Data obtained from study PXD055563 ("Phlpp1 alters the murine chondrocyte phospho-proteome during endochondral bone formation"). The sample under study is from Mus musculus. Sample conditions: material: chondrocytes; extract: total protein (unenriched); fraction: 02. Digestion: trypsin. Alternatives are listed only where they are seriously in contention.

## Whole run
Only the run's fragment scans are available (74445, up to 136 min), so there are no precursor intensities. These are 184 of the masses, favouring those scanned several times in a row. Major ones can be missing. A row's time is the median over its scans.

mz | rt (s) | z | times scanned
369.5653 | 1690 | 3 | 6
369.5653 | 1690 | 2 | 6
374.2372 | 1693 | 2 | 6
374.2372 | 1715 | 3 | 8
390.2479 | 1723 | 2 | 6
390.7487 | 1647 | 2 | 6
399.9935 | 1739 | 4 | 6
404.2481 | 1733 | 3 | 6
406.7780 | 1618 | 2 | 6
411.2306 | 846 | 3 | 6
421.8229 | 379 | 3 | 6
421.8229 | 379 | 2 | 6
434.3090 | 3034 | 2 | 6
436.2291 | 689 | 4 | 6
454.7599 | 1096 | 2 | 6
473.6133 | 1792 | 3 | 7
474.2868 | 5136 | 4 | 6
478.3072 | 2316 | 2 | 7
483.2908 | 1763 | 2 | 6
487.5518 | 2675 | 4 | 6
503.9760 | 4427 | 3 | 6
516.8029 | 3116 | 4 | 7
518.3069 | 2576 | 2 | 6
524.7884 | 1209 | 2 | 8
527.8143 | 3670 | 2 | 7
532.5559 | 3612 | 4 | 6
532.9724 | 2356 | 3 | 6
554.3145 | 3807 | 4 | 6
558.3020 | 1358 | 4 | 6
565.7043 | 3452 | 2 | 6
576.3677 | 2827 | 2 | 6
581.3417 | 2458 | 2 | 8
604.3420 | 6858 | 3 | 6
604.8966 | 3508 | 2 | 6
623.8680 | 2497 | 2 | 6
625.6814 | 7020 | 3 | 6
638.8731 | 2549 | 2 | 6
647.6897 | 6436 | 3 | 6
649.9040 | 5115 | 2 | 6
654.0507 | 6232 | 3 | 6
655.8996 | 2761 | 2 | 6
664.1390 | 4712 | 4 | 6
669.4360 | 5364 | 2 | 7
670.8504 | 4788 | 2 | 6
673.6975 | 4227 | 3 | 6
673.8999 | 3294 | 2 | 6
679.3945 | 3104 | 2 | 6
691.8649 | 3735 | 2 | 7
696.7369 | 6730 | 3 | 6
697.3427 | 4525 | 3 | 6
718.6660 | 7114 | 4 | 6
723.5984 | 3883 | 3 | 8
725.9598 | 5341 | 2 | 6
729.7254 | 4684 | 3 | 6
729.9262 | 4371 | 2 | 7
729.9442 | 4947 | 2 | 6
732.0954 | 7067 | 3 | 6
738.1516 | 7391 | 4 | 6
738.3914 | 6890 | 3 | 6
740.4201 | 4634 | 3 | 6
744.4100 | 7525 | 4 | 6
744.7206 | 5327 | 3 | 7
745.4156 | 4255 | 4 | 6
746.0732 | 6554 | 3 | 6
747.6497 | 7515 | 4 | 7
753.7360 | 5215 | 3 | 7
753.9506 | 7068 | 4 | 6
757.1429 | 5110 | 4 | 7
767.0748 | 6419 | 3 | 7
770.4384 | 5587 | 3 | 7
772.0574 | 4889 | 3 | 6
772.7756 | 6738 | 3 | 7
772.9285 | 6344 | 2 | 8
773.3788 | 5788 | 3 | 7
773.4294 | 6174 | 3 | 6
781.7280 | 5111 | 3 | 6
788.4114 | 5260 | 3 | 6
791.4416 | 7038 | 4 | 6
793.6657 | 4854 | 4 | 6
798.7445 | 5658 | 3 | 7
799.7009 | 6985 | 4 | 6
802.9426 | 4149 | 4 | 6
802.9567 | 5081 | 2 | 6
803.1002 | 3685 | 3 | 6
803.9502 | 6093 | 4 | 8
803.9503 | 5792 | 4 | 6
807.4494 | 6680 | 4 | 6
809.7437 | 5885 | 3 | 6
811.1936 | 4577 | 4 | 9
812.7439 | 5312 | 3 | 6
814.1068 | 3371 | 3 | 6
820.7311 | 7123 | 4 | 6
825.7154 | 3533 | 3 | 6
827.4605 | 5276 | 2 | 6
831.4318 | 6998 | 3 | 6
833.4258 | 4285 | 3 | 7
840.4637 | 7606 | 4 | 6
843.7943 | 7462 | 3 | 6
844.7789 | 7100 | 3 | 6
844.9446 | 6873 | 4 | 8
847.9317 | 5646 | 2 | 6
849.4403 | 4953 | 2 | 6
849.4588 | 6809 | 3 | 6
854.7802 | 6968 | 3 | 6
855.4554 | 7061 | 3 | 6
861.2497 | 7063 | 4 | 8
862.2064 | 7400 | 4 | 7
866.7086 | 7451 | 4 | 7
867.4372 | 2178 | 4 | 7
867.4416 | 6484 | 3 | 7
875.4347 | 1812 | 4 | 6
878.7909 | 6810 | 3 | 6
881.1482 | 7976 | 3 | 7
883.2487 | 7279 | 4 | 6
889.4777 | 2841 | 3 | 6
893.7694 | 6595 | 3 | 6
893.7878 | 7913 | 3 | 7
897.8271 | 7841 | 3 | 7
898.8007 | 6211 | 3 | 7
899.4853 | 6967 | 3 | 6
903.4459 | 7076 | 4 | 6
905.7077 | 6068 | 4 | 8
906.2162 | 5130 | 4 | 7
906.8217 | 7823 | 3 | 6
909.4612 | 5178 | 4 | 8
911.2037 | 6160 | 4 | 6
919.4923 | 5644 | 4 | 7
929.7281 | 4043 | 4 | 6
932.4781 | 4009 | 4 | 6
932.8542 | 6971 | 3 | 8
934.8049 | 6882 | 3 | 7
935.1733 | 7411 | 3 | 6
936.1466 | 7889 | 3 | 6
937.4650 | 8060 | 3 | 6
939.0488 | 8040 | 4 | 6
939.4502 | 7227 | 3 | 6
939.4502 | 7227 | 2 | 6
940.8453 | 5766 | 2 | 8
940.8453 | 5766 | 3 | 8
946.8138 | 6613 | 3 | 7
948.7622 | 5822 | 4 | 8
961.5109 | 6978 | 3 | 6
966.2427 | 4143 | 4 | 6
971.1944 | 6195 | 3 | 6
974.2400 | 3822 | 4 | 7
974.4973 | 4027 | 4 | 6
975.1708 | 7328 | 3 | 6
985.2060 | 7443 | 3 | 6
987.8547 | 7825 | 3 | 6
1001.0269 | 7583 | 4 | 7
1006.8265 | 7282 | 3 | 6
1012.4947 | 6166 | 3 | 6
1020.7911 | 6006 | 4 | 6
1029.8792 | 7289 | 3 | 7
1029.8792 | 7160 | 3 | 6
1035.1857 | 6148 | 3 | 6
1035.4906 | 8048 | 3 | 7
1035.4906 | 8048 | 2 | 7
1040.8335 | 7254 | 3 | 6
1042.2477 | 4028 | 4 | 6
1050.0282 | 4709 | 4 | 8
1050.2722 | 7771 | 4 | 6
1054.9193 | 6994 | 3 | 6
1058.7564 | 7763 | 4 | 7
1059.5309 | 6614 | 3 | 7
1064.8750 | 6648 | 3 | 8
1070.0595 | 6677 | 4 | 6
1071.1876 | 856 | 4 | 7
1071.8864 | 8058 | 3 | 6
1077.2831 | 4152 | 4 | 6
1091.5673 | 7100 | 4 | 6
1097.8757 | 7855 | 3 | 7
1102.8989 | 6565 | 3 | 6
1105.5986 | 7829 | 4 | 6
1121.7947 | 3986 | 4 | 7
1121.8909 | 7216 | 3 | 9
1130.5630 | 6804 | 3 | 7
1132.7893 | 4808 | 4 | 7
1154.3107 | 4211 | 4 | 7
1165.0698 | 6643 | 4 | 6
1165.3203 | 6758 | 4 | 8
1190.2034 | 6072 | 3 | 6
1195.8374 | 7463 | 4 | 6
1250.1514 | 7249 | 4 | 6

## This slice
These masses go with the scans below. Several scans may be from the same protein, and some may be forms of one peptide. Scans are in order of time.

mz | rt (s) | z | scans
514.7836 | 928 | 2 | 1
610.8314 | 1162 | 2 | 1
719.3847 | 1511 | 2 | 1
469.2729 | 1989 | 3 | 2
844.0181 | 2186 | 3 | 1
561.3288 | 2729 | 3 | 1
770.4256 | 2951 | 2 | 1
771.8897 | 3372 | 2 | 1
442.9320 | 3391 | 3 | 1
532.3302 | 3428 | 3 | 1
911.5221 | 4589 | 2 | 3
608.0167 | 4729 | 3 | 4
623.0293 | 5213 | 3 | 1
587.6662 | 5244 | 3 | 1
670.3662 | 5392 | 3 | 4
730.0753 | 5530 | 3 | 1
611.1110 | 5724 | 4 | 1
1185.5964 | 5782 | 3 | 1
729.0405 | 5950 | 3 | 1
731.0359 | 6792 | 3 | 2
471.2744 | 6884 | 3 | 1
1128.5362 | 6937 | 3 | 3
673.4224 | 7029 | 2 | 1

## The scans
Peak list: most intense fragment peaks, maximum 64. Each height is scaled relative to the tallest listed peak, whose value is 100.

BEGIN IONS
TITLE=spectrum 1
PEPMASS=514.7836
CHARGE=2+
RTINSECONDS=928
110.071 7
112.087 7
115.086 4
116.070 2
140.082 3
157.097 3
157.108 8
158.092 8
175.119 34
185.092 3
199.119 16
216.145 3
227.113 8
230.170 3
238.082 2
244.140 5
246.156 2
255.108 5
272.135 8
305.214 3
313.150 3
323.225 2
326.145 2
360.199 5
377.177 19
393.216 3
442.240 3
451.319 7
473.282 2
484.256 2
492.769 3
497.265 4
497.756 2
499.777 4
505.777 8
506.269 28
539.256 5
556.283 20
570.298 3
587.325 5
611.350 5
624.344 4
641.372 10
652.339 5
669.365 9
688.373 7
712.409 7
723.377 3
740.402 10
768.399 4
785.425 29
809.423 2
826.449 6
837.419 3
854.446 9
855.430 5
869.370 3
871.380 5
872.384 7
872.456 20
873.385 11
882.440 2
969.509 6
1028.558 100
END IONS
Proposed peptides:
  RSPTNLANR, 0.99
From: Basement membrane-specific heparan sulfate proteoglycan core protein (Hspg2, Q05793)
Annotation: y1 (175.119); y3 (360.199); y4 (473.282); y5 (587.325); y6 (688.373); y7 (785.425); y7²⁺ (393.216); y8 (872.456); b2 (244.140); b4 (442.240); b5 (556.283); b6 (669.365); b7 (740.402); b8 (854.446); y1-H2O (157.108); y1-NH3 (158.092); y2-NH3 (272.135); y5-NH3 (570.298); y7-NH3 (768.399); y8-NH3 (855.430); b2-NH3 (227.113); b5-NH3 (539.256); b6-NH3 (652.339); b7-NH3 (723.377); b8-NH3 (837.419); a2 (216.145); a6 (641.372); a7 (712.409); a8 (826.449); prec-H2O²⁺ (505.777); prec-NH3²⁺ (506.269); prec (1028.558); int(SP-CO) (157.097); int(SP) (185.092); int(PTN) (313.150); Imm-R-NH3 (112.087)

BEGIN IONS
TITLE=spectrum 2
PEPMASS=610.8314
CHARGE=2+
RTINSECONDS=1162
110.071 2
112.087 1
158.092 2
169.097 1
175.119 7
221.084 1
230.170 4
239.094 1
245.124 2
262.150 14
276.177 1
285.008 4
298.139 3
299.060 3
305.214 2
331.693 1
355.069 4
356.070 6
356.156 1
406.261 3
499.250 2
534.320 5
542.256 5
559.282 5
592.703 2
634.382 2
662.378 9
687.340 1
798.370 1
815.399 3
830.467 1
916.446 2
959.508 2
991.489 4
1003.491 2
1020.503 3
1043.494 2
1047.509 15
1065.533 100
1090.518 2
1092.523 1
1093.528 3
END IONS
Proposed peptides:
  [+304.2071]-TQQPAESR, 0.99
From: Basement membrane-specific heparan sulfate proteoglycan core protein (Hspg2, Q05793)
Annotation: y1 (175.119); y2 (262.150); y5 (559.282); y6 (687.340); y7 (815.399); b1 (406.261); b2 (534.320); b3 (662.378); b5 (830.467); b6 (959.508); y1-NH3 (158.092); y2-NH3 (245.124); y5-NH3 (542.256); y7-NH3 (798.370); a3 (634.382); int(PAE) (298.139); Imm-R-NH3 (112.087); cleaved tag (305.214)

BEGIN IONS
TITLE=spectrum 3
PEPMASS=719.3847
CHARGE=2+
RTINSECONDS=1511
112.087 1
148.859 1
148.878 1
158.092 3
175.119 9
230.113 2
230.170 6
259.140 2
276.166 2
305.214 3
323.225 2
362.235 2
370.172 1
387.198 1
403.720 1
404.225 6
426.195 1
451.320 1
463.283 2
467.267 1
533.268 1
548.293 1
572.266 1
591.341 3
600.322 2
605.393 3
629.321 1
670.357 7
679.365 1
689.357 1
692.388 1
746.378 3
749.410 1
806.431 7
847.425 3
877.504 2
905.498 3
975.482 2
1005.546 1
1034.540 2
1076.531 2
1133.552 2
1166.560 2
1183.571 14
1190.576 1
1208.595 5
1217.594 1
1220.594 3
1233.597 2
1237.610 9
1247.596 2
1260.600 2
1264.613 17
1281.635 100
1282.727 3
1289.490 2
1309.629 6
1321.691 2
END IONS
Proposed peptides:
  [+304.2071]-GTQTGGVEQTR, 0.99
From: Msx2-interacting protein (Spen, Q62504)
Annotation: y1 (175.119); y2 (276.166); y3 (404.225); y4 (533.268); y6 (689.357); y7 (746.378); y8 (847.425); y9 (975.482); y10 (1076.531); b1 (362.235); b2 (463.283); b3 (591.341); b4 (692.388); b5 (749.410); b6 (806.431); b7 (905.498); b8 (1034.540); y1-NH3 (158.092); y2-NH3 (259.140); y3-NH3 (387.198); a7 (877.504); Imm-R-NH3 (112.087); cleaved tag (305.214)

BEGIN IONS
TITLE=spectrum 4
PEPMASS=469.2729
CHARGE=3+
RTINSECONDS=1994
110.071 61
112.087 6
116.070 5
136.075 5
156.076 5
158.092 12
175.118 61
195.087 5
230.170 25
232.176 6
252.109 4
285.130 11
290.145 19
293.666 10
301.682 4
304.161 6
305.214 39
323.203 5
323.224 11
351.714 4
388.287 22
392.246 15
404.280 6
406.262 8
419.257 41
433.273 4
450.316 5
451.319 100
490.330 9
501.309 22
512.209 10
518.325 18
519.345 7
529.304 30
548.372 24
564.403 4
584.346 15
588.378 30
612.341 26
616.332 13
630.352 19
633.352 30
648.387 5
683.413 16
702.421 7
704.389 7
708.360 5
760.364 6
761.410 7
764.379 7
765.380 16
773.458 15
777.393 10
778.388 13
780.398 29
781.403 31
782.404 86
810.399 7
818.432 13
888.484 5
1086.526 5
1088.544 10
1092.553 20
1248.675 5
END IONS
Proposed peptides:
  [+304.2071]-NVN[+0.9840]AGGHK[+304.2071], 0.99
From: Non-selective voltage-gated ion channel VDAC1 (Vdac1, Q60932)
Annotation: y1 (451.319); y2 (588.378); y3²⁺ (323.203); y4 (702.421); y4²⁺ (351.714); y5 (773.458); y6 (888.484); b1 (419.257); b2 (518.325); b3 (633.352); b4 (704.389); b5 (761.410); b6 (818.432); a2 (490.330); int(GGH) (252.109); Imm-H (110.071); cleaved tag (305.214)

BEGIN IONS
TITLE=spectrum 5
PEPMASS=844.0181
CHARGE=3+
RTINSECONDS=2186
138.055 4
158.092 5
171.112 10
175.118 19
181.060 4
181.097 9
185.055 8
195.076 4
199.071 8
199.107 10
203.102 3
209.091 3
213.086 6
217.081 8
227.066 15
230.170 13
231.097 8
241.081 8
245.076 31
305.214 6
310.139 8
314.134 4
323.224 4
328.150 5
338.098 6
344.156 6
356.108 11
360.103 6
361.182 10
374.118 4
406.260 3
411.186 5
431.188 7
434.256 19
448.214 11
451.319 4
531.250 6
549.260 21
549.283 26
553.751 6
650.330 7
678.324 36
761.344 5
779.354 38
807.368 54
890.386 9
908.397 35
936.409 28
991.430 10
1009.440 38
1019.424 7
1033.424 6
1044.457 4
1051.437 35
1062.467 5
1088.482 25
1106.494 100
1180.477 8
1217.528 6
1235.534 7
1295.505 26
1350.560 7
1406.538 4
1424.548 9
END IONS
Proposed peptides:
  [+304.2071]-EDEEEDEDEPTETETSGER, 0.99
From: Proline-rich AKT1 substrate 1 (Akt1s1, Q9D1F4)
Annotation: y1 (175.118); y3 (361.182); y3²⁺ (181.097); y4 (448.214); y5 (549.260); y7 (779.354); y8 (908.397); y9 (1009.440); y10 (1106.494); y10²⁺ (553.751); y11 (1235.534); y12 (1350.560); b1 (434.256); b2 (549.283); b3 (678.324); b4 (807.368); b5 (936.409); b6 (1051.437); b7 (1180.477); b8 (1295.505); b9 (1424.548); y1-NH3 (158.092); y3-NH3 (344.156); y4-NH3 (431.188); y5-H2O (531.250); y7-H2O (761.344); y8-H2O (890.386); y9-H2O (991.430); y10-H2O (1088.482); y11-H2O (1217.528); b6-H2O (1033.424); b9-H2O (1406.538); a1 (406.260); a3 (650.330); int(PT-CO) (171.112); int(PT) (199.107); int(TE-CO) (203.102); int(TE-H2O) (213.086); int(DE-CO) (217.081); int(DE-H2O) (227.066); int(TE) (231.097); int(DE) (245.076); int(EPT-H2O) (310.139); int(EPT) (328.150); int(DEE-H2O) (356.108); int(DED) (360.103); int(DEE) (374.118); cleaved tag (305.214)

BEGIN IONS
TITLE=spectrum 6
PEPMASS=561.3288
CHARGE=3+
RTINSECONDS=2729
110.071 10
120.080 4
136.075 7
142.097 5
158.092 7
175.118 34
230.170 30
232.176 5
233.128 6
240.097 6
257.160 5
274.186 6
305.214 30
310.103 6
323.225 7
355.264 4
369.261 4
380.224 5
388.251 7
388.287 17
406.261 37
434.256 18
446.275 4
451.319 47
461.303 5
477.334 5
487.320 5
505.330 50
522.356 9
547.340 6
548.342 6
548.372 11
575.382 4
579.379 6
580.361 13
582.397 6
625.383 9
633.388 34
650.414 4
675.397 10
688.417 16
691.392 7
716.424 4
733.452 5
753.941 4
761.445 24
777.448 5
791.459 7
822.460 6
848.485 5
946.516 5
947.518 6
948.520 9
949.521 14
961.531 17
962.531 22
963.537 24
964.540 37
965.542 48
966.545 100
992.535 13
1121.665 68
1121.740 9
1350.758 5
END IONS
Proposed peptides:
  [+304.2071]-TVQQVNQEK[+304.2071], 0.99
From: DNA repair protein RAD50 (Rad50, P70388)
Annotation: y1 (451.319); y2 (580.361); y4 (822.460); b1 (406.261); b2 (505.330); b3 (633.388); b4 (761.445); y3-NH3 (691.392); b2-H2O (487.320); a2 (477.334); a4 (733.452); cleaved tag (305.214)

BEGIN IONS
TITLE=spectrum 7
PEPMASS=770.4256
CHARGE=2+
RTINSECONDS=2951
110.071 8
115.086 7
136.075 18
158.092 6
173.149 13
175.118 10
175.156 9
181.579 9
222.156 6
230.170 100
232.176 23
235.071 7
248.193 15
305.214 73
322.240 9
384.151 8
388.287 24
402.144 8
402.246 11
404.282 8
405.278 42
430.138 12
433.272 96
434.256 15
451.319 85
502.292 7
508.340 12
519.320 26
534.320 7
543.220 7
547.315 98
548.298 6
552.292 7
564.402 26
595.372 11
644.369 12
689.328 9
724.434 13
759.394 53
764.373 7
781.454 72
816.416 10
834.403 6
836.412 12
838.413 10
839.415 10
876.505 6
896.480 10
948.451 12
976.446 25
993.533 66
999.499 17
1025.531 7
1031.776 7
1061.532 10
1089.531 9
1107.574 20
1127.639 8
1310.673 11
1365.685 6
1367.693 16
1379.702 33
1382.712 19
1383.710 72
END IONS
Proposed peptides:
  [+304.2071]-QNPDGC[+57.0215]LK[+304.2071], 0.99
From: Basement membrane-specific heparan sulfate proteoglycan core protein (Hspg2, Q05793)
Annotation: y1 (451.319); y2 (564.402); y3 (724.434); y4 (781.454); y5 (896.480); y6 (993.533); y7 (1107.574); b1 (433.272); b2 (547.315); b3 (644.369); b4 (759.394); b5 (816.416); b6 (976.446); b7 (1089.531); a1 (405.278); a2 (519.320); a6 (948.451); a7 (1061.532); int(NPDG) (384.151); int(PDGC[+57.0215]) (430.138); int(PDGC[+57.0215]L) (543.220); cleaved tag (305.214)

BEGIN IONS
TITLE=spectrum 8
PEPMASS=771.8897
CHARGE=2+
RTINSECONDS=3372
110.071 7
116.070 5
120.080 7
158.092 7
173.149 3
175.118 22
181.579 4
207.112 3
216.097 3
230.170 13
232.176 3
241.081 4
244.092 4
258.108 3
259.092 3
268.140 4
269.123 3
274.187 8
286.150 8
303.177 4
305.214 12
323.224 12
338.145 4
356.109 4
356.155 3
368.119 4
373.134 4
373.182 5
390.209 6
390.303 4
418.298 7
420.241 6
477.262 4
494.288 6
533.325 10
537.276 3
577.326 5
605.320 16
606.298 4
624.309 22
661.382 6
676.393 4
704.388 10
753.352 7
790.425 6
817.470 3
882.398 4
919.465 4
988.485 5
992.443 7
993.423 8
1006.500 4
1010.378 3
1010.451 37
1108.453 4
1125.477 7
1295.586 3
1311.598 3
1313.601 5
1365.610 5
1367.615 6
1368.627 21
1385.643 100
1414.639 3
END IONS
Proposed peptides:
  [+304.2071]-LDQEESFSQR, 0.99
From: Apoptotic protease-activating factor 1 (Apaf1, O88879)
Annotation: y1 (175.118); y2 (303.177); y3 (390.209); y4 (537.276); y5 (624.309); y6 (753.352); y7 (882.398); y8 (1010.451); y9 (1125.477); b1 (418.298); b2 (533.325); b3 (661.382); b4 (790.425); b5 (919.465); b6 (1006.500); y1-NH3 (158.092); y2-NH3 (286.150); y3-NH3 (373.182); y5-H2O (606.298); y8-H2O (992.443); y8-NH3 (993.423); y9-NH3 (1108.453); b6-H2O (988.485); a1 (390.303); int(DQE) (373.134); Imm-F (120.080); cleaved tag (305.214)

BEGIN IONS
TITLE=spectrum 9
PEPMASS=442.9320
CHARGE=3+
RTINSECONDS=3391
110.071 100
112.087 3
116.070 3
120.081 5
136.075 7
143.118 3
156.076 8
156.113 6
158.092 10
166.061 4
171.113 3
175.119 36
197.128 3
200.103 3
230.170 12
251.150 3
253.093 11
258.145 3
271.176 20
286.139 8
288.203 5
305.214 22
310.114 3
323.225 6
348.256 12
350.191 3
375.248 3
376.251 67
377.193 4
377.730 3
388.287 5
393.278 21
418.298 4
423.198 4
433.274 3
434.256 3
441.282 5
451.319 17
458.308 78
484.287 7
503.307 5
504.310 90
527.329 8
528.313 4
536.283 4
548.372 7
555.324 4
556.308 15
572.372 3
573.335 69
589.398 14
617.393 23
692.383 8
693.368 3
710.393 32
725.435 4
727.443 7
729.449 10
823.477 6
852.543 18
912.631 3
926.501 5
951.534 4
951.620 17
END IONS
Proposed peptides:
  [+304.2071]-AQIHN[+0.9840]GILR, 0.99
From: Basement membrane-specific heparan sulfate proteoglycan core protein (Hspg2, Q05793)
Annotation: y1 (175.119); y2 (288.203); y4 (458.308); y5 (573.335); y6 (710.393); y7 (823.477); y8 (951.534); b1 (376.251); b2 (504.310); b3 (617.393); b4²⁺ (377.730); b6 (926.501); y1-NH3 (158.092); y2-NH3 (271.176); y4-NH3 (441.282); y5-NH3 (556.308); y6-NH3 (693.368); a1 (348.256); a3 (589.398); int(GI-CO) (143.118); int(GI) (171.113); int(IH) (251.150); int(HN[+0.9840]) (253.093); int(N[+0.9840]GI) (286.139); int(HN[+0.9840]G) (310.114); int(IHN[+0.9840]G) (423.198); Imm-H (110.071); Imm-R-NH3 (112.087); cleaved tag (305.214)

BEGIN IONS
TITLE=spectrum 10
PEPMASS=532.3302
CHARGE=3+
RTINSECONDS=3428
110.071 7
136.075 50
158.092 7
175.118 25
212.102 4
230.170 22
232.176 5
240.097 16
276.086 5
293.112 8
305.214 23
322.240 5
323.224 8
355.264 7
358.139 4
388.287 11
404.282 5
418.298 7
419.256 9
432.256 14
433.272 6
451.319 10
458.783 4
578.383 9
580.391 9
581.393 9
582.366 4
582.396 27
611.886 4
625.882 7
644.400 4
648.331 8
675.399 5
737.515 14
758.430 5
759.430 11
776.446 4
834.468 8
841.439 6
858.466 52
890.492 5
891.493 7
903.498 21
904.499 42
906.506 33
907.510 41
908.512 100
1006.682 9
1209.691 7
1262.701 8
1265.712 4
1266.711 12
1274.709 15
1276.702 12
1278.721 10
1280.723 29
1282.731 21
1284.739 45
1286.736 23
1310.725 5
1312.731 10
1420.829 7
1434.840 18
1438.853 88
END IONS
Proposed peptides:
  [+304.2071]-K[+304.2071]PLSESLGR, 0.90
From: Exosome complex component RRP4 (Exosc2, Q8VBV3)
Annotation: y1 (175.118); y4 (432.256); y6 (648.331); y8 (858.466); b1 (737.515); b5²⁺ (582.366); b6²⁺ (625.882); y1-NH3 (158.092); y8-NH3 (841.439); cleaved tag (305.214)

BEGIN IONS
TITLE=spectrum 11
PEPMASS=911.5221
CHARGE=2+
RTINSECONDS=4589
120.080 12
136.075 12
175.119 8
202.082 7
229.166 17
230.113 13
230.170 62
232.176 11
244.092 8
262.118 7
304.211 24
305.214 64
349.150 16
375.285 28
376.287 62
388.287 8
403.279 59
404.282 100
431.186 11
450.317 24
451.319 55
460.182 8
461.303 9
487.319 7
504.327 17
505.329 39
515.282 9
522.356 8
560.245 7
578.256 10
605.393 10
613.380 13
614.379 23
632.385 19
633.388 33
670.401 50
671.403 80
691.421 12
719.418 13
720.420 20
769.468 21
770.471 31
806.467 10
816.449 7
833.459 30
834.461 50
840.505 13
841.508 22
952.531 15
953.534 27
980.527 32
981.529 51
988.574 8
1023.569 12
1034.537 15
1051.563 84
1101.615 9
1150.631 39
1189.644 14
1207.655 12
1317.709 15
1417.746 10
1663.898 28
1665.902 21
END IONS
Proposed peptides:
  [+304.2071]-VTQSNFAVGYK[+304.2071], 0.99
From: Non-selective voltage-gated ion channel VDAC1 (Vdac1, Q60932)
Annotation: y1 (451.319); y2 (614.379); y3 (671.403); y4 (770.471); y5 (841.508); y6 (988.574); y8 (1189.644); y9 (1317.709); b1 (404.282); b2 (505.329); b3 (633.388); b4 (720.420); b5 (834.461); b6 (981.529); b2-H2O (487.319); b5-H2O (816.449); a1 (376.287); a3 (605.393); a5 (806.467); a6 (953.534); int(SN) (202.082); int(TQ) (230.113); int(NF) (262.118); int(SNF) (349.150); int(TQSN) (431.186); Imm-F (120.080); Imm-Y (136.075); cleaved tag (305.214)

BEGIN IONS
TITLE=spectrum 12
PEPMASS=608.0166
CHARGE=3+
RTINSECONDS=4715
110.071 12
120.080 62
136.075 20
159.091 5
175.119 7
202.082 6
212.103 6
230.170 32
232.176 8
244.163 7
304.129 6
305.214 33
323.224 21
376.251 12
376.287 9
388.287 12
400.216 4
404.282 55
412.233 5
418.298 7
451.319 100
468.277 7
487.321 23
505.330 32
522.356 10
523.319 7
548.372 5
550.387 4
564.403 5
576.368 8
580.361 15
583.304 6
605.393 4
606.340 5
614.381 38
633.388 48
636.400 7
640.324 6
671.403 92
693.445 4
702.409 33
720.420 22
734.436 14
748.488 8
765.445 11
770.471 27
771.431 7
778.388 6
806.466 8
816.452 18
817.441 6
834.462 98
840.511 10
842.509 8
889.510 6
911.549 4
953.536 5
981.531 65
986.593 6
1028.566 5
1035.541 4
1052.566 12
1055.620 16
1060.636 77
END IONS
Same neutral mass as scan 11, in a different charge state, but 2 min later. The peaks in common include that scan's b3, b4, b5, b6, y1, y2, y3 and y4.
Proposed peptides:
  [+304.2071]-VTQSNFAVGYK[+304.2071], 0.99
From: Non-selective voltage-gated ion channel VDAC1 (Vdac1, Q60932)
Annotation: y1 (451.319); y2 (614.381); y3 (671.403); y4 (770.471); b1 (404.282); b2 (505.330); b3 (633.388); b4 (720.420); b5 (834.462); b6 (981.531); b7 (1052.566); b2-H2O (487.321); b4-H2O (702.409); b5-H2O (816.452); b5-NH3 (817.441); b7-NH3 (1035.541); a1 (376.287); a3 (605.393); a5 (806.466); a6 (953.536); int(SN) (202.082); Imm-F (120.080); Imm-Y (136.075); cleaved tag (305.214)

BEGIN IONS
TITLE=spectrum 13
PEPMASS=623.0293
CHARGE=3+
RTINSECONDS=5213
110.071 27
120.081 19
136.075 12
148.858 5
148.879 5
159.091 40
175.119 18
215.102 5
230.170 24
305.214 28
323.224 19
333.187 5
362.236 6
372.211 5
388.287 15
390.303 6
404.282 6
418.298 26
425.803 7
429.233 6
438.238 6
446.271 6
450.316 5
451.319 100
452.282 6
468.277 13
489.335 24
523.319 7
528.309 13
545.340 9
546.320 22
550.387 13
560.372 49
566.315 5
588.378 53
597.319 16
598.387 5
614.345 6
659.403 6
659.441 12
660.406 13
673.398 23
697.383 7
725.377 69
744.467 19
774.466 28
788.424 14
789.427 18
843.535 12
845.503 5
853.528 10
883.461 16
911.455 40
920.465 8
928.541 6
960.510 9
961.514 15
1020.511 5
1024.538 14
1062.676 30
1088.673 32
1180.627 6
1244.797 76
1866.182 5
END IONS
Proposed peptides:
  [+304.2071]-YEQWIVGVHK[+304.2071], 0.99
From: Antiviral innate immune response receptor RIG-I (Rigi, Q6Q899)
Annotation: y1 (451.319); y2 (588.378); y4 (744.467); y5 (843.535); b1 (468.277); b2 (597.319); b3 (725.377); b4 (911.455); b5 (1024.538); b7 (1180.627); a3 (697.383); a4 (883.461); Imm-H (110.071); Imm-Y (136.075); Imm-W (159.091); cleaved tag (305.214)

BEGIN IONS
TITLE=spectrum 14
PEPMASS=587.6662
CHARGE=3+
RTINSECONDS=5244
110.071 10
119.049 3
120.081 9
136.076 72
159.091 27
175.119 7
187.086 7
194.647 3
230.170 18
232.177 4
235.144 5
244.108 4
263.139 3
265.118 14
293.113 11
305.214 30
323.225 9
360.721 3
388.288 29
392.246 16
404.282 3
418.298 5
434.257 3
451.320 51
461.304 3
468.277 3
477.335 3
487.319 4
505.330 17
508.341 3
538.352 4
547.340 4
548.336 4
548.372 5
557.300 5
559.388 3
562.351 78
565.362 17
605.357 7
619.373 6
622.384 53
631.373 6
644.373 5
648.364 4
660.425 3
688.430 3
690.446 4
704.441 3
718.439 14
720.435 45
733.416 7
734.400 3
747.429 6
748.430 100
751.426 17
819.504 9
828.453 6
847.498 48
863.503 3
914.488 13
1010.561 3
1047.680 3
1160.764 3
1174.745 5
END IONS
Proposed peptides:
  [+304.2071]-SLGWVYEGNK[+304.2071], 0.99
From: F-box/WD repeat-containing protein 8 (Fbxw8, Q8BIA4)
Annotation: y1 (451.320); y2 (565.362); y3 (622.384); y4 (751.426); y5 (914.488); b1 (392.246); b2 (505.330); b3 (562.351); b4 (748.430); b5 (847.498); b6 (1010.561); y2-NH3 (548.336); y3-NH3 (605.357); y4-H2O (733.416); y4-NH3 (734.400); b2-H2O (487.319); a2 (477.335); a4 (720.435); a5 (819.504); int(VY-CO) (235.144); int(GW) (244.108); int(VY) (263.139); int(YE-CO) (265.118); int(YE) (293.113); Imm-Y (136.076); Imm-W (159.091); cleaved tag (305.214)

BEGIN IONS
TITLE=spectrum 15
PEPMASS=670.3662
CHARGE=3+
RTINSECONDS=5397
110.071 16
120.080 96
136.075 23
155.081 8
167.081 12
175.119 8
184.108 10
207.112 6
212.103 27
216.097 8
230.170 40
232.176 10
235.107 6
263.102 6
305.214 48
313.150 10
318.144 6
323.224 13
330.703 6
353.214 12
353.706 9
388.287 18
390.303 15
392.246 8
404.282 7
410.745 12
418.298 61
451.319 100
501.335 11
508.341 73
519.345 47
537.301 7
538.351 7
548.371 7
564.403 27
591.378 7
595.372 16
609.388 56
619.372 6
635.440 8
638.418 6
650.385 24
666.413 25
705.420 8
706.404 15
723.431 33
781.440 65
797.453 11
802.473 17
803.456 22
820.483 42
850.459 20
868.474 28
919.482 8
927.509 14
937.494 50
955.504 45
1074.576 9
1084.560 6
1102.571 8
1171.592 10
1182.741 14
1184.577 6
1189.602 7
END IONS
Proposed peptides:
  [+304.2071]-LTFDSSFSPNTGK[+304.2071], 0.99
From: Non-selective voltage-gated ion channel VDAC1 (Vdac1, Q60932)
Annotation: y1 (451.319); y2 (508.341); y3 (609.388); y4 (723.431); y5 (820.483); y5²⁺ (410.745); b1 (418.298); b2 (519.345); b3 (666.413); b4 (781.440); b5 (868.474); b6 (955.504); b7 (1102.571); b8 (1189.602); y3-H2O (591.378); y4-H2O (705.420); y4-NH3 (706.404); y4-H2O²⁺ (353.214); y4-NH3²⁺ (353.706); y5-H2O (802.473); y5-NH3 (803.456); b2-H2O (501.335); b5-H2O (850.459); b6-H2O (937.494); b7-H2O (1084.560); b8-H2O (1171.592); a1 (390.303); a3 (638.418); a6 (927.509); a7 (1074.576); int(PN-CO) (184.108); int(SF-CO) (207.112); int(PN) (212.103); int(NT) (216.097); int(SF) (235.107); int(FD) (263.102); int(PNT) (313.150); Imm-F (120.080); cleaved tag (305.214)

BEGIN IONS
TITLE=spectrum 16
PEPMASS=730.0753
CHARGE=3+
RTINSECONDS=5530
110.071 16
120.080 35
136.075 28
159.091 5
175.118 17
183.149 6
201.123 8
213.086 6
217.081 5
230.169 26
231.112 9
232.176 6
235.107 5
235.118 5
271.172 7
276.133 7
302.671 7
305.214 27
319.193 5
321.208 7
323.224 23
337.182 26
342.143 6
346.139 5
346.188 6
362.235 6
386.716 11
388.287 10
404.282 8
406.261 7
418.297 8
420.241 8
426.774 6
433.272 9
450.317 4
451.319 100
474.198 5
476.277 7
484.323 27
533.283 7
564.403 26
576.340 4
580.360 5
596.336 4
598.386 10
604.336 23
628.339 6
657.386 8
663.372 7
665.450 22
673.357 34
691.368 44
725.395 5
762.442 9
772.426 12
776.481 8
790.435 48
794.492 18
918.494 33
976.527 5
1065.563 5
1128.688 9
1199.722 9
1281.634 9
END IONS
Proposed peptides:
  [+304.2071]-GGGQSVQFTDIETLK[+304.2071], 0.99
From: Kinesin-like protein KIF23 (Kif23, E9Q5G3)
Annotation: y1 (451.319); y2 (564.403); y3 (665.450); y4 (794.492); b1 (362.235); b3 (476.277); b4 (604.336); b5 (691.368); b6 (790.435); b7 (918.494); b8 (1065.563); b10 (1281.634); y4-H2O (776.481); b5-H2O (673.357); b6-H2O (772.426); a4 (576.340); a5 (663.372); a6 (762.442); int(TD) (217.081); int(QF) (276.133); Imm-F (120.080); cleaved tag (305.214)

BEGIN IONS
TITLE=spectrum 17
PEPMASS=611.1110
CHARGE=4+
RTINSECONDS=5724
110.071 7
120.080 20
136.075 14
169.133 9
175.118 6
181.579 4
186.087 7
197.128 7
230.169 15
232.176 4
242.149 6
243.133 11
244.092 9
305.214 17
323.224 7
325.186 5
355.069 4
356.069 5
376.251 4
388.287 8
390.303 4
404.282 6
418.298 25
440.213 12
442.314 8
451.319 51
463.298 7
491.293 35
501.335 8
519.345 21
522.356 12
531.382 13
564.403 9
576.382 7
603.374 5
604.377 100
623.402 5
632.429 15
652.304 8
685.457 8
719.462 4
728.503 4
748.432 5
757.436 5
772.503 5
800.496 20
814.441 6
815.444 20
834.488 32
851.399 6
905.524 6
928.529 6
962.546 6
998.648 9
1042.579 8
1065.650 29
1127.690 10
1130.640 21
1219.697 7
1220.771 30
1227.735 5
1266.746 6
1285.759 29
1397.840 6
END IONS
Proposed peptides:
  [+304.2071]-WLPVQDLGTEDK[+304.2071]K[+304.2071], 0.99
From: Signal peptidase complex subunit 1 (Spcs1, Q9D958)
Annotation: y1 (451.319); y2²⁺ (442.314); y3 (998.648); y4 (1127.690); y6 (1285.759); y8²⁺ (757.436); b1 (491.293); b2 (604.377); b4 (800.496); y8-H2O²⁺ (748.432); a1 (463.298); a2 (576.382); a4 (772.503); int(PVQ) (325.186); int(PVQD) (440.213); cleaved tag (305.214)

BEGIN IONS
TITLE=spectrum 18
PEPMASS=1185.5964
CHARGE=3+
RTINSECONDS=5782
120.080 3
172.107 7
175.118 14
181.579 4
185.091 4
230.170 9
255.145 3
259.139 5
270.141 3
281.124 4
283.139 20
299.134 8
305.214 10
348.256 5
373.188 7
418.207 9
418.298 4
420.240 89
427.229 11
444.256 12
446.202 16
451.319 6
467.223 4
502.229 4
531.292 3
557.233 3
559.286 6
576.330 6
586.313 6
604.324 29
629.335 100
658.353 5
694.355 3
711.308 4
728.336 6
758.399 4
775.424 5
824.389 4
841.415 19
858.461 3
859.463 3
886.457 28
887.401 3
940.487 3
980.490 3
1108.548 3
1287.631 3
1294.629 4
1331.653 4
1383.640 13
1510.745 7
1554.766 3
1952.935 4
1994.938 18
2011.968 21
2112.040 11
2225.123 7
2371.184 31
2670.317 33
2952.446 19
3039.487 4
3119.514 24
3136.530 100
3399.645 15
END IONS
Proposed peptides:
  [+304.2071]-DPSPGQPSNFIVPFQEQAWQRPDGQPATR, 0.90
From: Basement membrane-specific heparan sulfate proteoglycan core protein (Hspg2, Q05793)
Annotation: y1 (175.118); y4 (444.256); y6 (629.335); y8 (841.415); y13 (1510.745); y17 (2011.968); y20 (2371.184); b1 (420.240); b3 (604.324); b5 (758.399); b6 (886.457); b10 (1331.653); y2-NH3 (259.139); y4-NH3 (427.229); y8-NH3 (824.389); y9-NH3 (980.490); y10-NH3 (1108.548); y11-NH3 (1294.629); y17-NH3 (1994.938); b3-H2O (586.313); a3 (576.330); a6 (858.461); int(PS) (185.091); int(PSN-H2O) (281.124); int(PGQ) (283.139); int(PSN) (299.134); int(PFQ) (373.188); int(PSNF) (446.202); int(PSPGQ) (467.223); int(PFQE) (502.229); int(PSNFI) (559.286); int(PSNFIV) (658.353); Imm-F (120.080); cleaved tag (305.214); a6 M+1 (859.463)

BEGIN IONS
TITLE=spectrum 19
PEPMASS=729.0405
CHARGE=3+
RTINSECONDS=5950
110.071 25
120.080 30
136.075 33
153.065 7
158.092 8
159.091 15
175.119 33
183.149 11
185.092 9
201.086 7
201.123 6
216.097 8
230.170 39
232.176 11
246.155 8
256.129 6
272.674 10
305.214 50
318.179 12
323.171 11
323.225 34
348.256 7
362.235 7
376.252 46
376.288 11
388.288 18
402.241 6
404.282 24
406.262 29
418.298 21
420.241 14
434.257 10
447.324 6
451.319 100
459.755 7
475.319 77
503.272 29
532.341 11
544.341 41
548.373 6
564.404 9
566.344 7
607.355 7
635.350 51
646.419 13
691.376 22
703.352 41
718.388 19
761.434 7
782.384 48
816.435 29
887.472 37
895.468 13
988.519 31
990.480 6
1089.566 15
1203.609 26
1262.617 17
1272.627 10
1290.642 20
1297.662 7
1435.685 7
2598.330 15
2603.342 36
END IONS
Proposed peptides:
  [+304.2071]-AVC[+57.0215]M[+15.9949]LSNTTAIAEAWAR, 0.99
From: Tubulin alpha-1B chain (Tuba1b, P05213) (or a close relative)
Annotation: y1 (175.119); y2 (246.155); y4 (503.272); y6 (703.352); y7 (816.435); y8 (887.472); y9 (988.519); y10 (1089.566); y11 (1203.609); y12 (1290.642); b1 (376.252); b2 (475.319); b3 (635.350); b4 (782.384); b5 (895.468); y1-NH3 (158.092); y12-H2O (1272.627); b4-CH4SO (718.388); a1 (348.256); a2 (447.324); a3 (607.355); int(AE) (201.086); int(LS) (201.123); int(NT) (216.097); Imm-W (159.091); cleaved tag (305.214)

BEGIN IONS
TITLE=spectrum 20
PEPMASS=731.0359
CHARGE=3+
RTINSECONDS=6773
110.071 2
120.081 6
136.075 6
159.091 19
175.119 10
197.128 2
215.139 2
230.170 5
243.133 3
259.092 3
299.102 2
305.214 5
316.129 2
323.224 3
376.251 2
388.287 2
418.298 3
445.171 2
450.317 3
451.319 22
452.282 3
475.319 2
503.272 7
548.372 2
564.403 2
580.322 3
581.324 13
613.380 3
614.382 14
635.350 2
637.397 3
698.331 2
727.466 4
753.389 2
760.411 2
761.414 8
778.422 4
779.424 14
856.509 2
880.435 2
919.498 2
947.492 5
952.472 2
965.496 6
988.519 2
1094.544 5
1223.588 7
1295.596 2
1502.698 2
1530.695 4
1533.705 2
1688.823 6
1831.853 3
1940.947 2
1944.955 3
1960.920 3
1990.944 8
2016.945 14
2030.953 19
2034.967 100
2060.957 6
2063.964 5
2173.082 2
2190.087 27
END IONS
Proposed peptides:
  [+304.2071]-AVC[+57.0215]MLSNTTAIAEAWAR and a sodium ion in place of a proton (+21.982 Da), position not fixed by the fragments, 0.40
  none of these, 0.60
From: Tubulin alpha-1B chain (Tuba1b, P05213) (or a close relative), if the peptide is right
Annotation: y1 (175.119); y4 (503.272); b1 (376.251); b2 (475.319); b3 (635.350); b13 (1688.823); y12-NH3 (1295.596); Imm-W (159.091); cleaved tag (305.214)

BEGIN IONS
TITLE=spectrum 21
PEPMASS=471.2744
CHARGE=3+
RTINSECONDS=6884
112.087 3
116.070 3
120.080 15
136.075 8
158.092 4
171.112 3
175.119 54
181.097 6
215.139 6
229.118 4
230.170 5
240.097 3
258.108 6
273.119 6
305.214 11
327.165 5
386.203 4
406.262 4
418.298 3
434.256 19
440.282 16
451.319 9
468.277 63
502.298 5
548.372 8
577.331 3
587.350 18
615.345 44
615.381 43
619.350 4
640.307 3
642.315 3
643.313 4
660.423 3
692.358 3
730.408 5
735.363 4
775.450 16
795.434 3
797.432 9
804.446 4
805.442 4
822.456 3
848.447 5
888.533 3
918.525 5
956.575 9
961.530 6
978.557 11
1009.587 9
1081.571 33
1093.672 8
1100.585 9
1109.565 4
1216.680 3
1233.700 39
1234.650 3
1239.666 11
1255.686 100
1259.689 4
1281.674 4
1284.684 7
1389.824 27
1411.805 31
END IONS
Proposed peptides:
  [+304.2071]-EIIDLVLDR and a sodium ion in place of a proton (+21.982 Da), position not fixed by the fragments, 0.90
From: Tubulin alpha-1B chain (Tuba1b, P05213) (or a close relative)
Annotation: y1 (175.119); y4 (502.298); y5 (615.381); y8 (978.557); b1 (434.256); b3 (660.423); b4 (797.432); b6 (1009.587); y1-NH3 (158.092); y2-NH3 (273.119); y3-NH3 (386.203); y6-NH3 (735.363); y7-NH3 (848.447); y8-NH3 (961.530); a1 (406.262); prec (1411.805); Imm-R-NH3 (112.087); cleaved tag (305.214)

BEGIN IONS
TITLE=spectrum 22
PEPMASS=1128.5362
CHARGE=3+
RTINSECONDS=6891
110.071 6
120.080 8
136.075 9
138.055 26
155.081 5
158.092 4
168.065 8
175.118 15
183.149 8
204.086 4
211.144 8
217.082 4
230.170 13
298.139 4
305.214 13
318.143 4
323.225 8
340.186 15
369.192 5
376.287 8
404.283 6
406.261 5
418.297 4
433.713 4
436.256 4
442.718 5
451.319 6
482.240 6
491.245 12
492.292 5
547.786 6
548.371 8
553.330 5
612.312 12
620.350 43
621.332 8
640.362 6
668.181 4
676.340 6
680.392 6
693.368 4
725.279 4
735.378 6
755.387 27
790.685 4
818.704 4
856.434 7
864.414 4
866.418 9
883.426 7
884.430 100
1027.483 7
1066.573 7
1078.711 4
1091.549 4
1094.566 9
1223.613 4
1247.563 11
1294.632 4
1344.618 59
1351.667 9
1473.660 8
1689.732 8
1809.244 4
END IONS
Proposed peptides:
  [+304.2071]-TFSDEPLEAGMIVTDEPGYYEDGAFGIR, 0.99
From: Xaa-Pro aminopeptidase 1 (Xpnpep1, Q6P1B1)
Annotation: y1 (175.118); y4 (492.292); y6 (620.350); y7 (735.378); y8 (864.414); y9 (1027.483); y11 (1247.563); y12 (1344.618); y13 (1473.660); y15 (1689.732); b1 (406.261); b2 (553.330); b3 (640.362); b4 (755.387); b5 (884.430); b7 (1094.566); b8 (1223.613); b10 (1351.667); y1-NH3 (158.092); b5-H2O (866.418); a5 (856.434); a7 (1066.573); int(PG) (155.081); int(PL-CO) (183.149); int(PL) (211.144); int(TD) (217.082); int(PGY) (318.143); int(EPL) (340.186); int(PGYYED) (725.279); Imm-F (120.080); Imm-Y (136.075); cleaved tag (305.214)

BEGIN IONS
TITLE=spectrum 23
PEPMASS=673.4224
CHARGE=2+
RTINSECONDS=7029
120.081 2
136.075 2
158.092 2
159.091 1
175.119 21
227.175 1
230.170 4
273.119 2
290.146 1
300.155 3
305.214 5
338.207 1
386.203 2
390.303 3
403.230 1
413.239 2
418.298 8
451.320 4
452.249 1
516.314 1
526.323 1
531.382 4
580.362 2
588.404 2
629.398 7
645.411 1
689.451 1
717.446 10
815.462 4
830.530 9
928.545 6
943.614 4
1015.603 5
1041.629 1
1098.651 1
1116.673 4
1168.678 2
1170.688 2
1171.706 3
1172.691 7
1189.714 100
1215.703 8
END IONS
Proposed peptides:
  [+304.2071]-LLGELILDR, 0.50
  [+304.2071]-LLGELLLDR, 0.50
The sequence fits with Ile and with Leu.
From: Calcium-binding protein 39-like (Cab39l, Q9DB16) (or a close relative)
Annotation (top candidate): y1 (175.119); y2 (290.146); y3 (403.230); y4 (516.314); y5 (629.398); y7 (815.462); y8 (928.545); b1 (418.298); b2 (531.382); b3 (588.404); b4 (717.446); b5 (830.530); b6 (943.614); y1-NH3 (158.092); y2-NH3 (273.119); y3-NH3 (386.203); a1 (390.303); a4 (689.451); int(LGE) (300.155); int(LGEL) (413.239); cleaved tag (305.214)

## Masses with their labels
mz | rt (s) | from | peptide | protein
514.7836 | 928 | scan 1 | RSPTNLANR | Hspg2
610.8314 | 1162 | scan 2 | [+304.2071]-TQQPAESR | Hspg2
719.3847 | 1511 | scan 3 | [+304.2071]-GTQTGGVEQTR | Spen
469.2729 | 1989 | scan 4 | [+304.2071]-NVN[+0.9840]AGGHK[+304.2071] | Vdac1
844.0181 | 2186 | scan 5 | [+304.2071]-EDEEEDEDEPTETETSGER | Akt1s1
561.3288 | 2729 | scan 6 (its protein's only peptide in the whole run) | [+304.2071]-TVQQVNQEK[+304.2071] | Rad50 (rests on one peptide)
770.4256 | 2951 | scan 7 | [+304.2071]-QNPDGC[+57.0215]LK[+304.2071] | Hspg2
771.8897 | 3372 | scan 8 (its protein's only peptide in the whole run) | [+304.2071]-LDQEESFSQR | Apaf1 (rests on one peptide)
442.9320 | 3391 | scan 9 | [+304.2071]-AQIHN[+0.9840]GILR | Hspg2
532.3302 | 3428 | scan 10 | [+304.2071]-K[+304.2071]PLSESLGR | Exosc2
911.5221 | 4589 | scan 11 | [+304.2071]-VTQSNFAVGYK[+304.2071] | Vdac1
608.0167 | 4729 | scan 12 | [+304.2071]-VTQSNFAVGYK[+304.2071] | Vdac1
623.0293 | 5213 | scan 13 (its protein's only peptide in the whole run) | [+304.2071]-YEQWIVGVHK[+304.2071] | Rigi (rests on one peptide)
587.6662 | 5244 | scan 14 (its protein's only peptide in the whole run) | [+304.2071]-SLGWVYEGNK[+304.2071] | Fbxw8 (rests on one peptide)
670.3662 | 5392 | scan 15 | [+304.2071]-LTFDSSFSPNTGK[+304.2071] | Vdac1
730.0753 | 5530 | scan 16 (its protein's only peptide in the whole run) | [+304.2071]-GGGQSVQFTDIETLK[+304.2071] | Kif23 (rests on one peptide)
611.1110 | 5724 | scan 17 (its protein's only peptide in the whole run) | [+304.2071]-WLPVQDLGTEDK[+304.2071]K[+304.2071] | Spcs1 (rests on one peptide)
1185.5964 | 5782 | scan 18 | [+304.2071]-DPSPGQPSNFIVPFQEQAWQRPDGQPATR | Hspg2
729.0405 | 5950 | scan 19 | [+304.2071]-AVC[+57.0215]M[+15.9949]LSNTTAIAEAWAR | Tuba1b (or a close relative)
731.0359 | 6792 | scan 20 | [+304.2071]-AVC[+57.0215]MLSNTTAIAEAWAR + a sodium ion in place of a proton (+21.982 Da) (site open) (only a guess) | Tuba1b (or a close relative), if the peptide is right
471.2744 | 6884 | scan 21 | [+304.2071]-EIIDLVLDR, carrying a sodium ion in place of a proton (+21.982 Da) at an undetermined site | Tuba1b (or a close relative)
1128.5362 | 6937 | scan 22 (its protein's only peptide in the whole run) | [+304.2071]-TFSDEPLEAGMIVTDEPGYYEDGAFGIR | Xpnpep1 (rests on one peptide)
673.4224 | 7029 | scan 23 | [+304.2071]-LLGELILDR (I or L uncertain) | Cab39l (or a close relative)

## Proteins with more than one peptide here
- Scans 1, 2, 7, 9 and 18: 5 peptides of Basement membrane-specific heparan sulfate proteoglycan core protein (Hspg2, Q05793). These scans cover residues 916-923, 1046-1074, 1094-1101, 1910-1918 and 3029-3037 of its 3707 residues.
- Scans 4, 11, 12 and 15: 3 peptides of Non-selective voltage-gated ion channel VDAC1 (Vdac1, Q60932). These scans cover residues 110-122, 177-187 and 280-287 of its 296 residues.
- Scans 19 and 21: 2 peptides of Tubulin alpha-1B chain (Tuba1b, P05213). These scans cover residues 113-121 and 374-390 of its 451 residues. Each could also come from a close relative. Scan 20 may belong here too.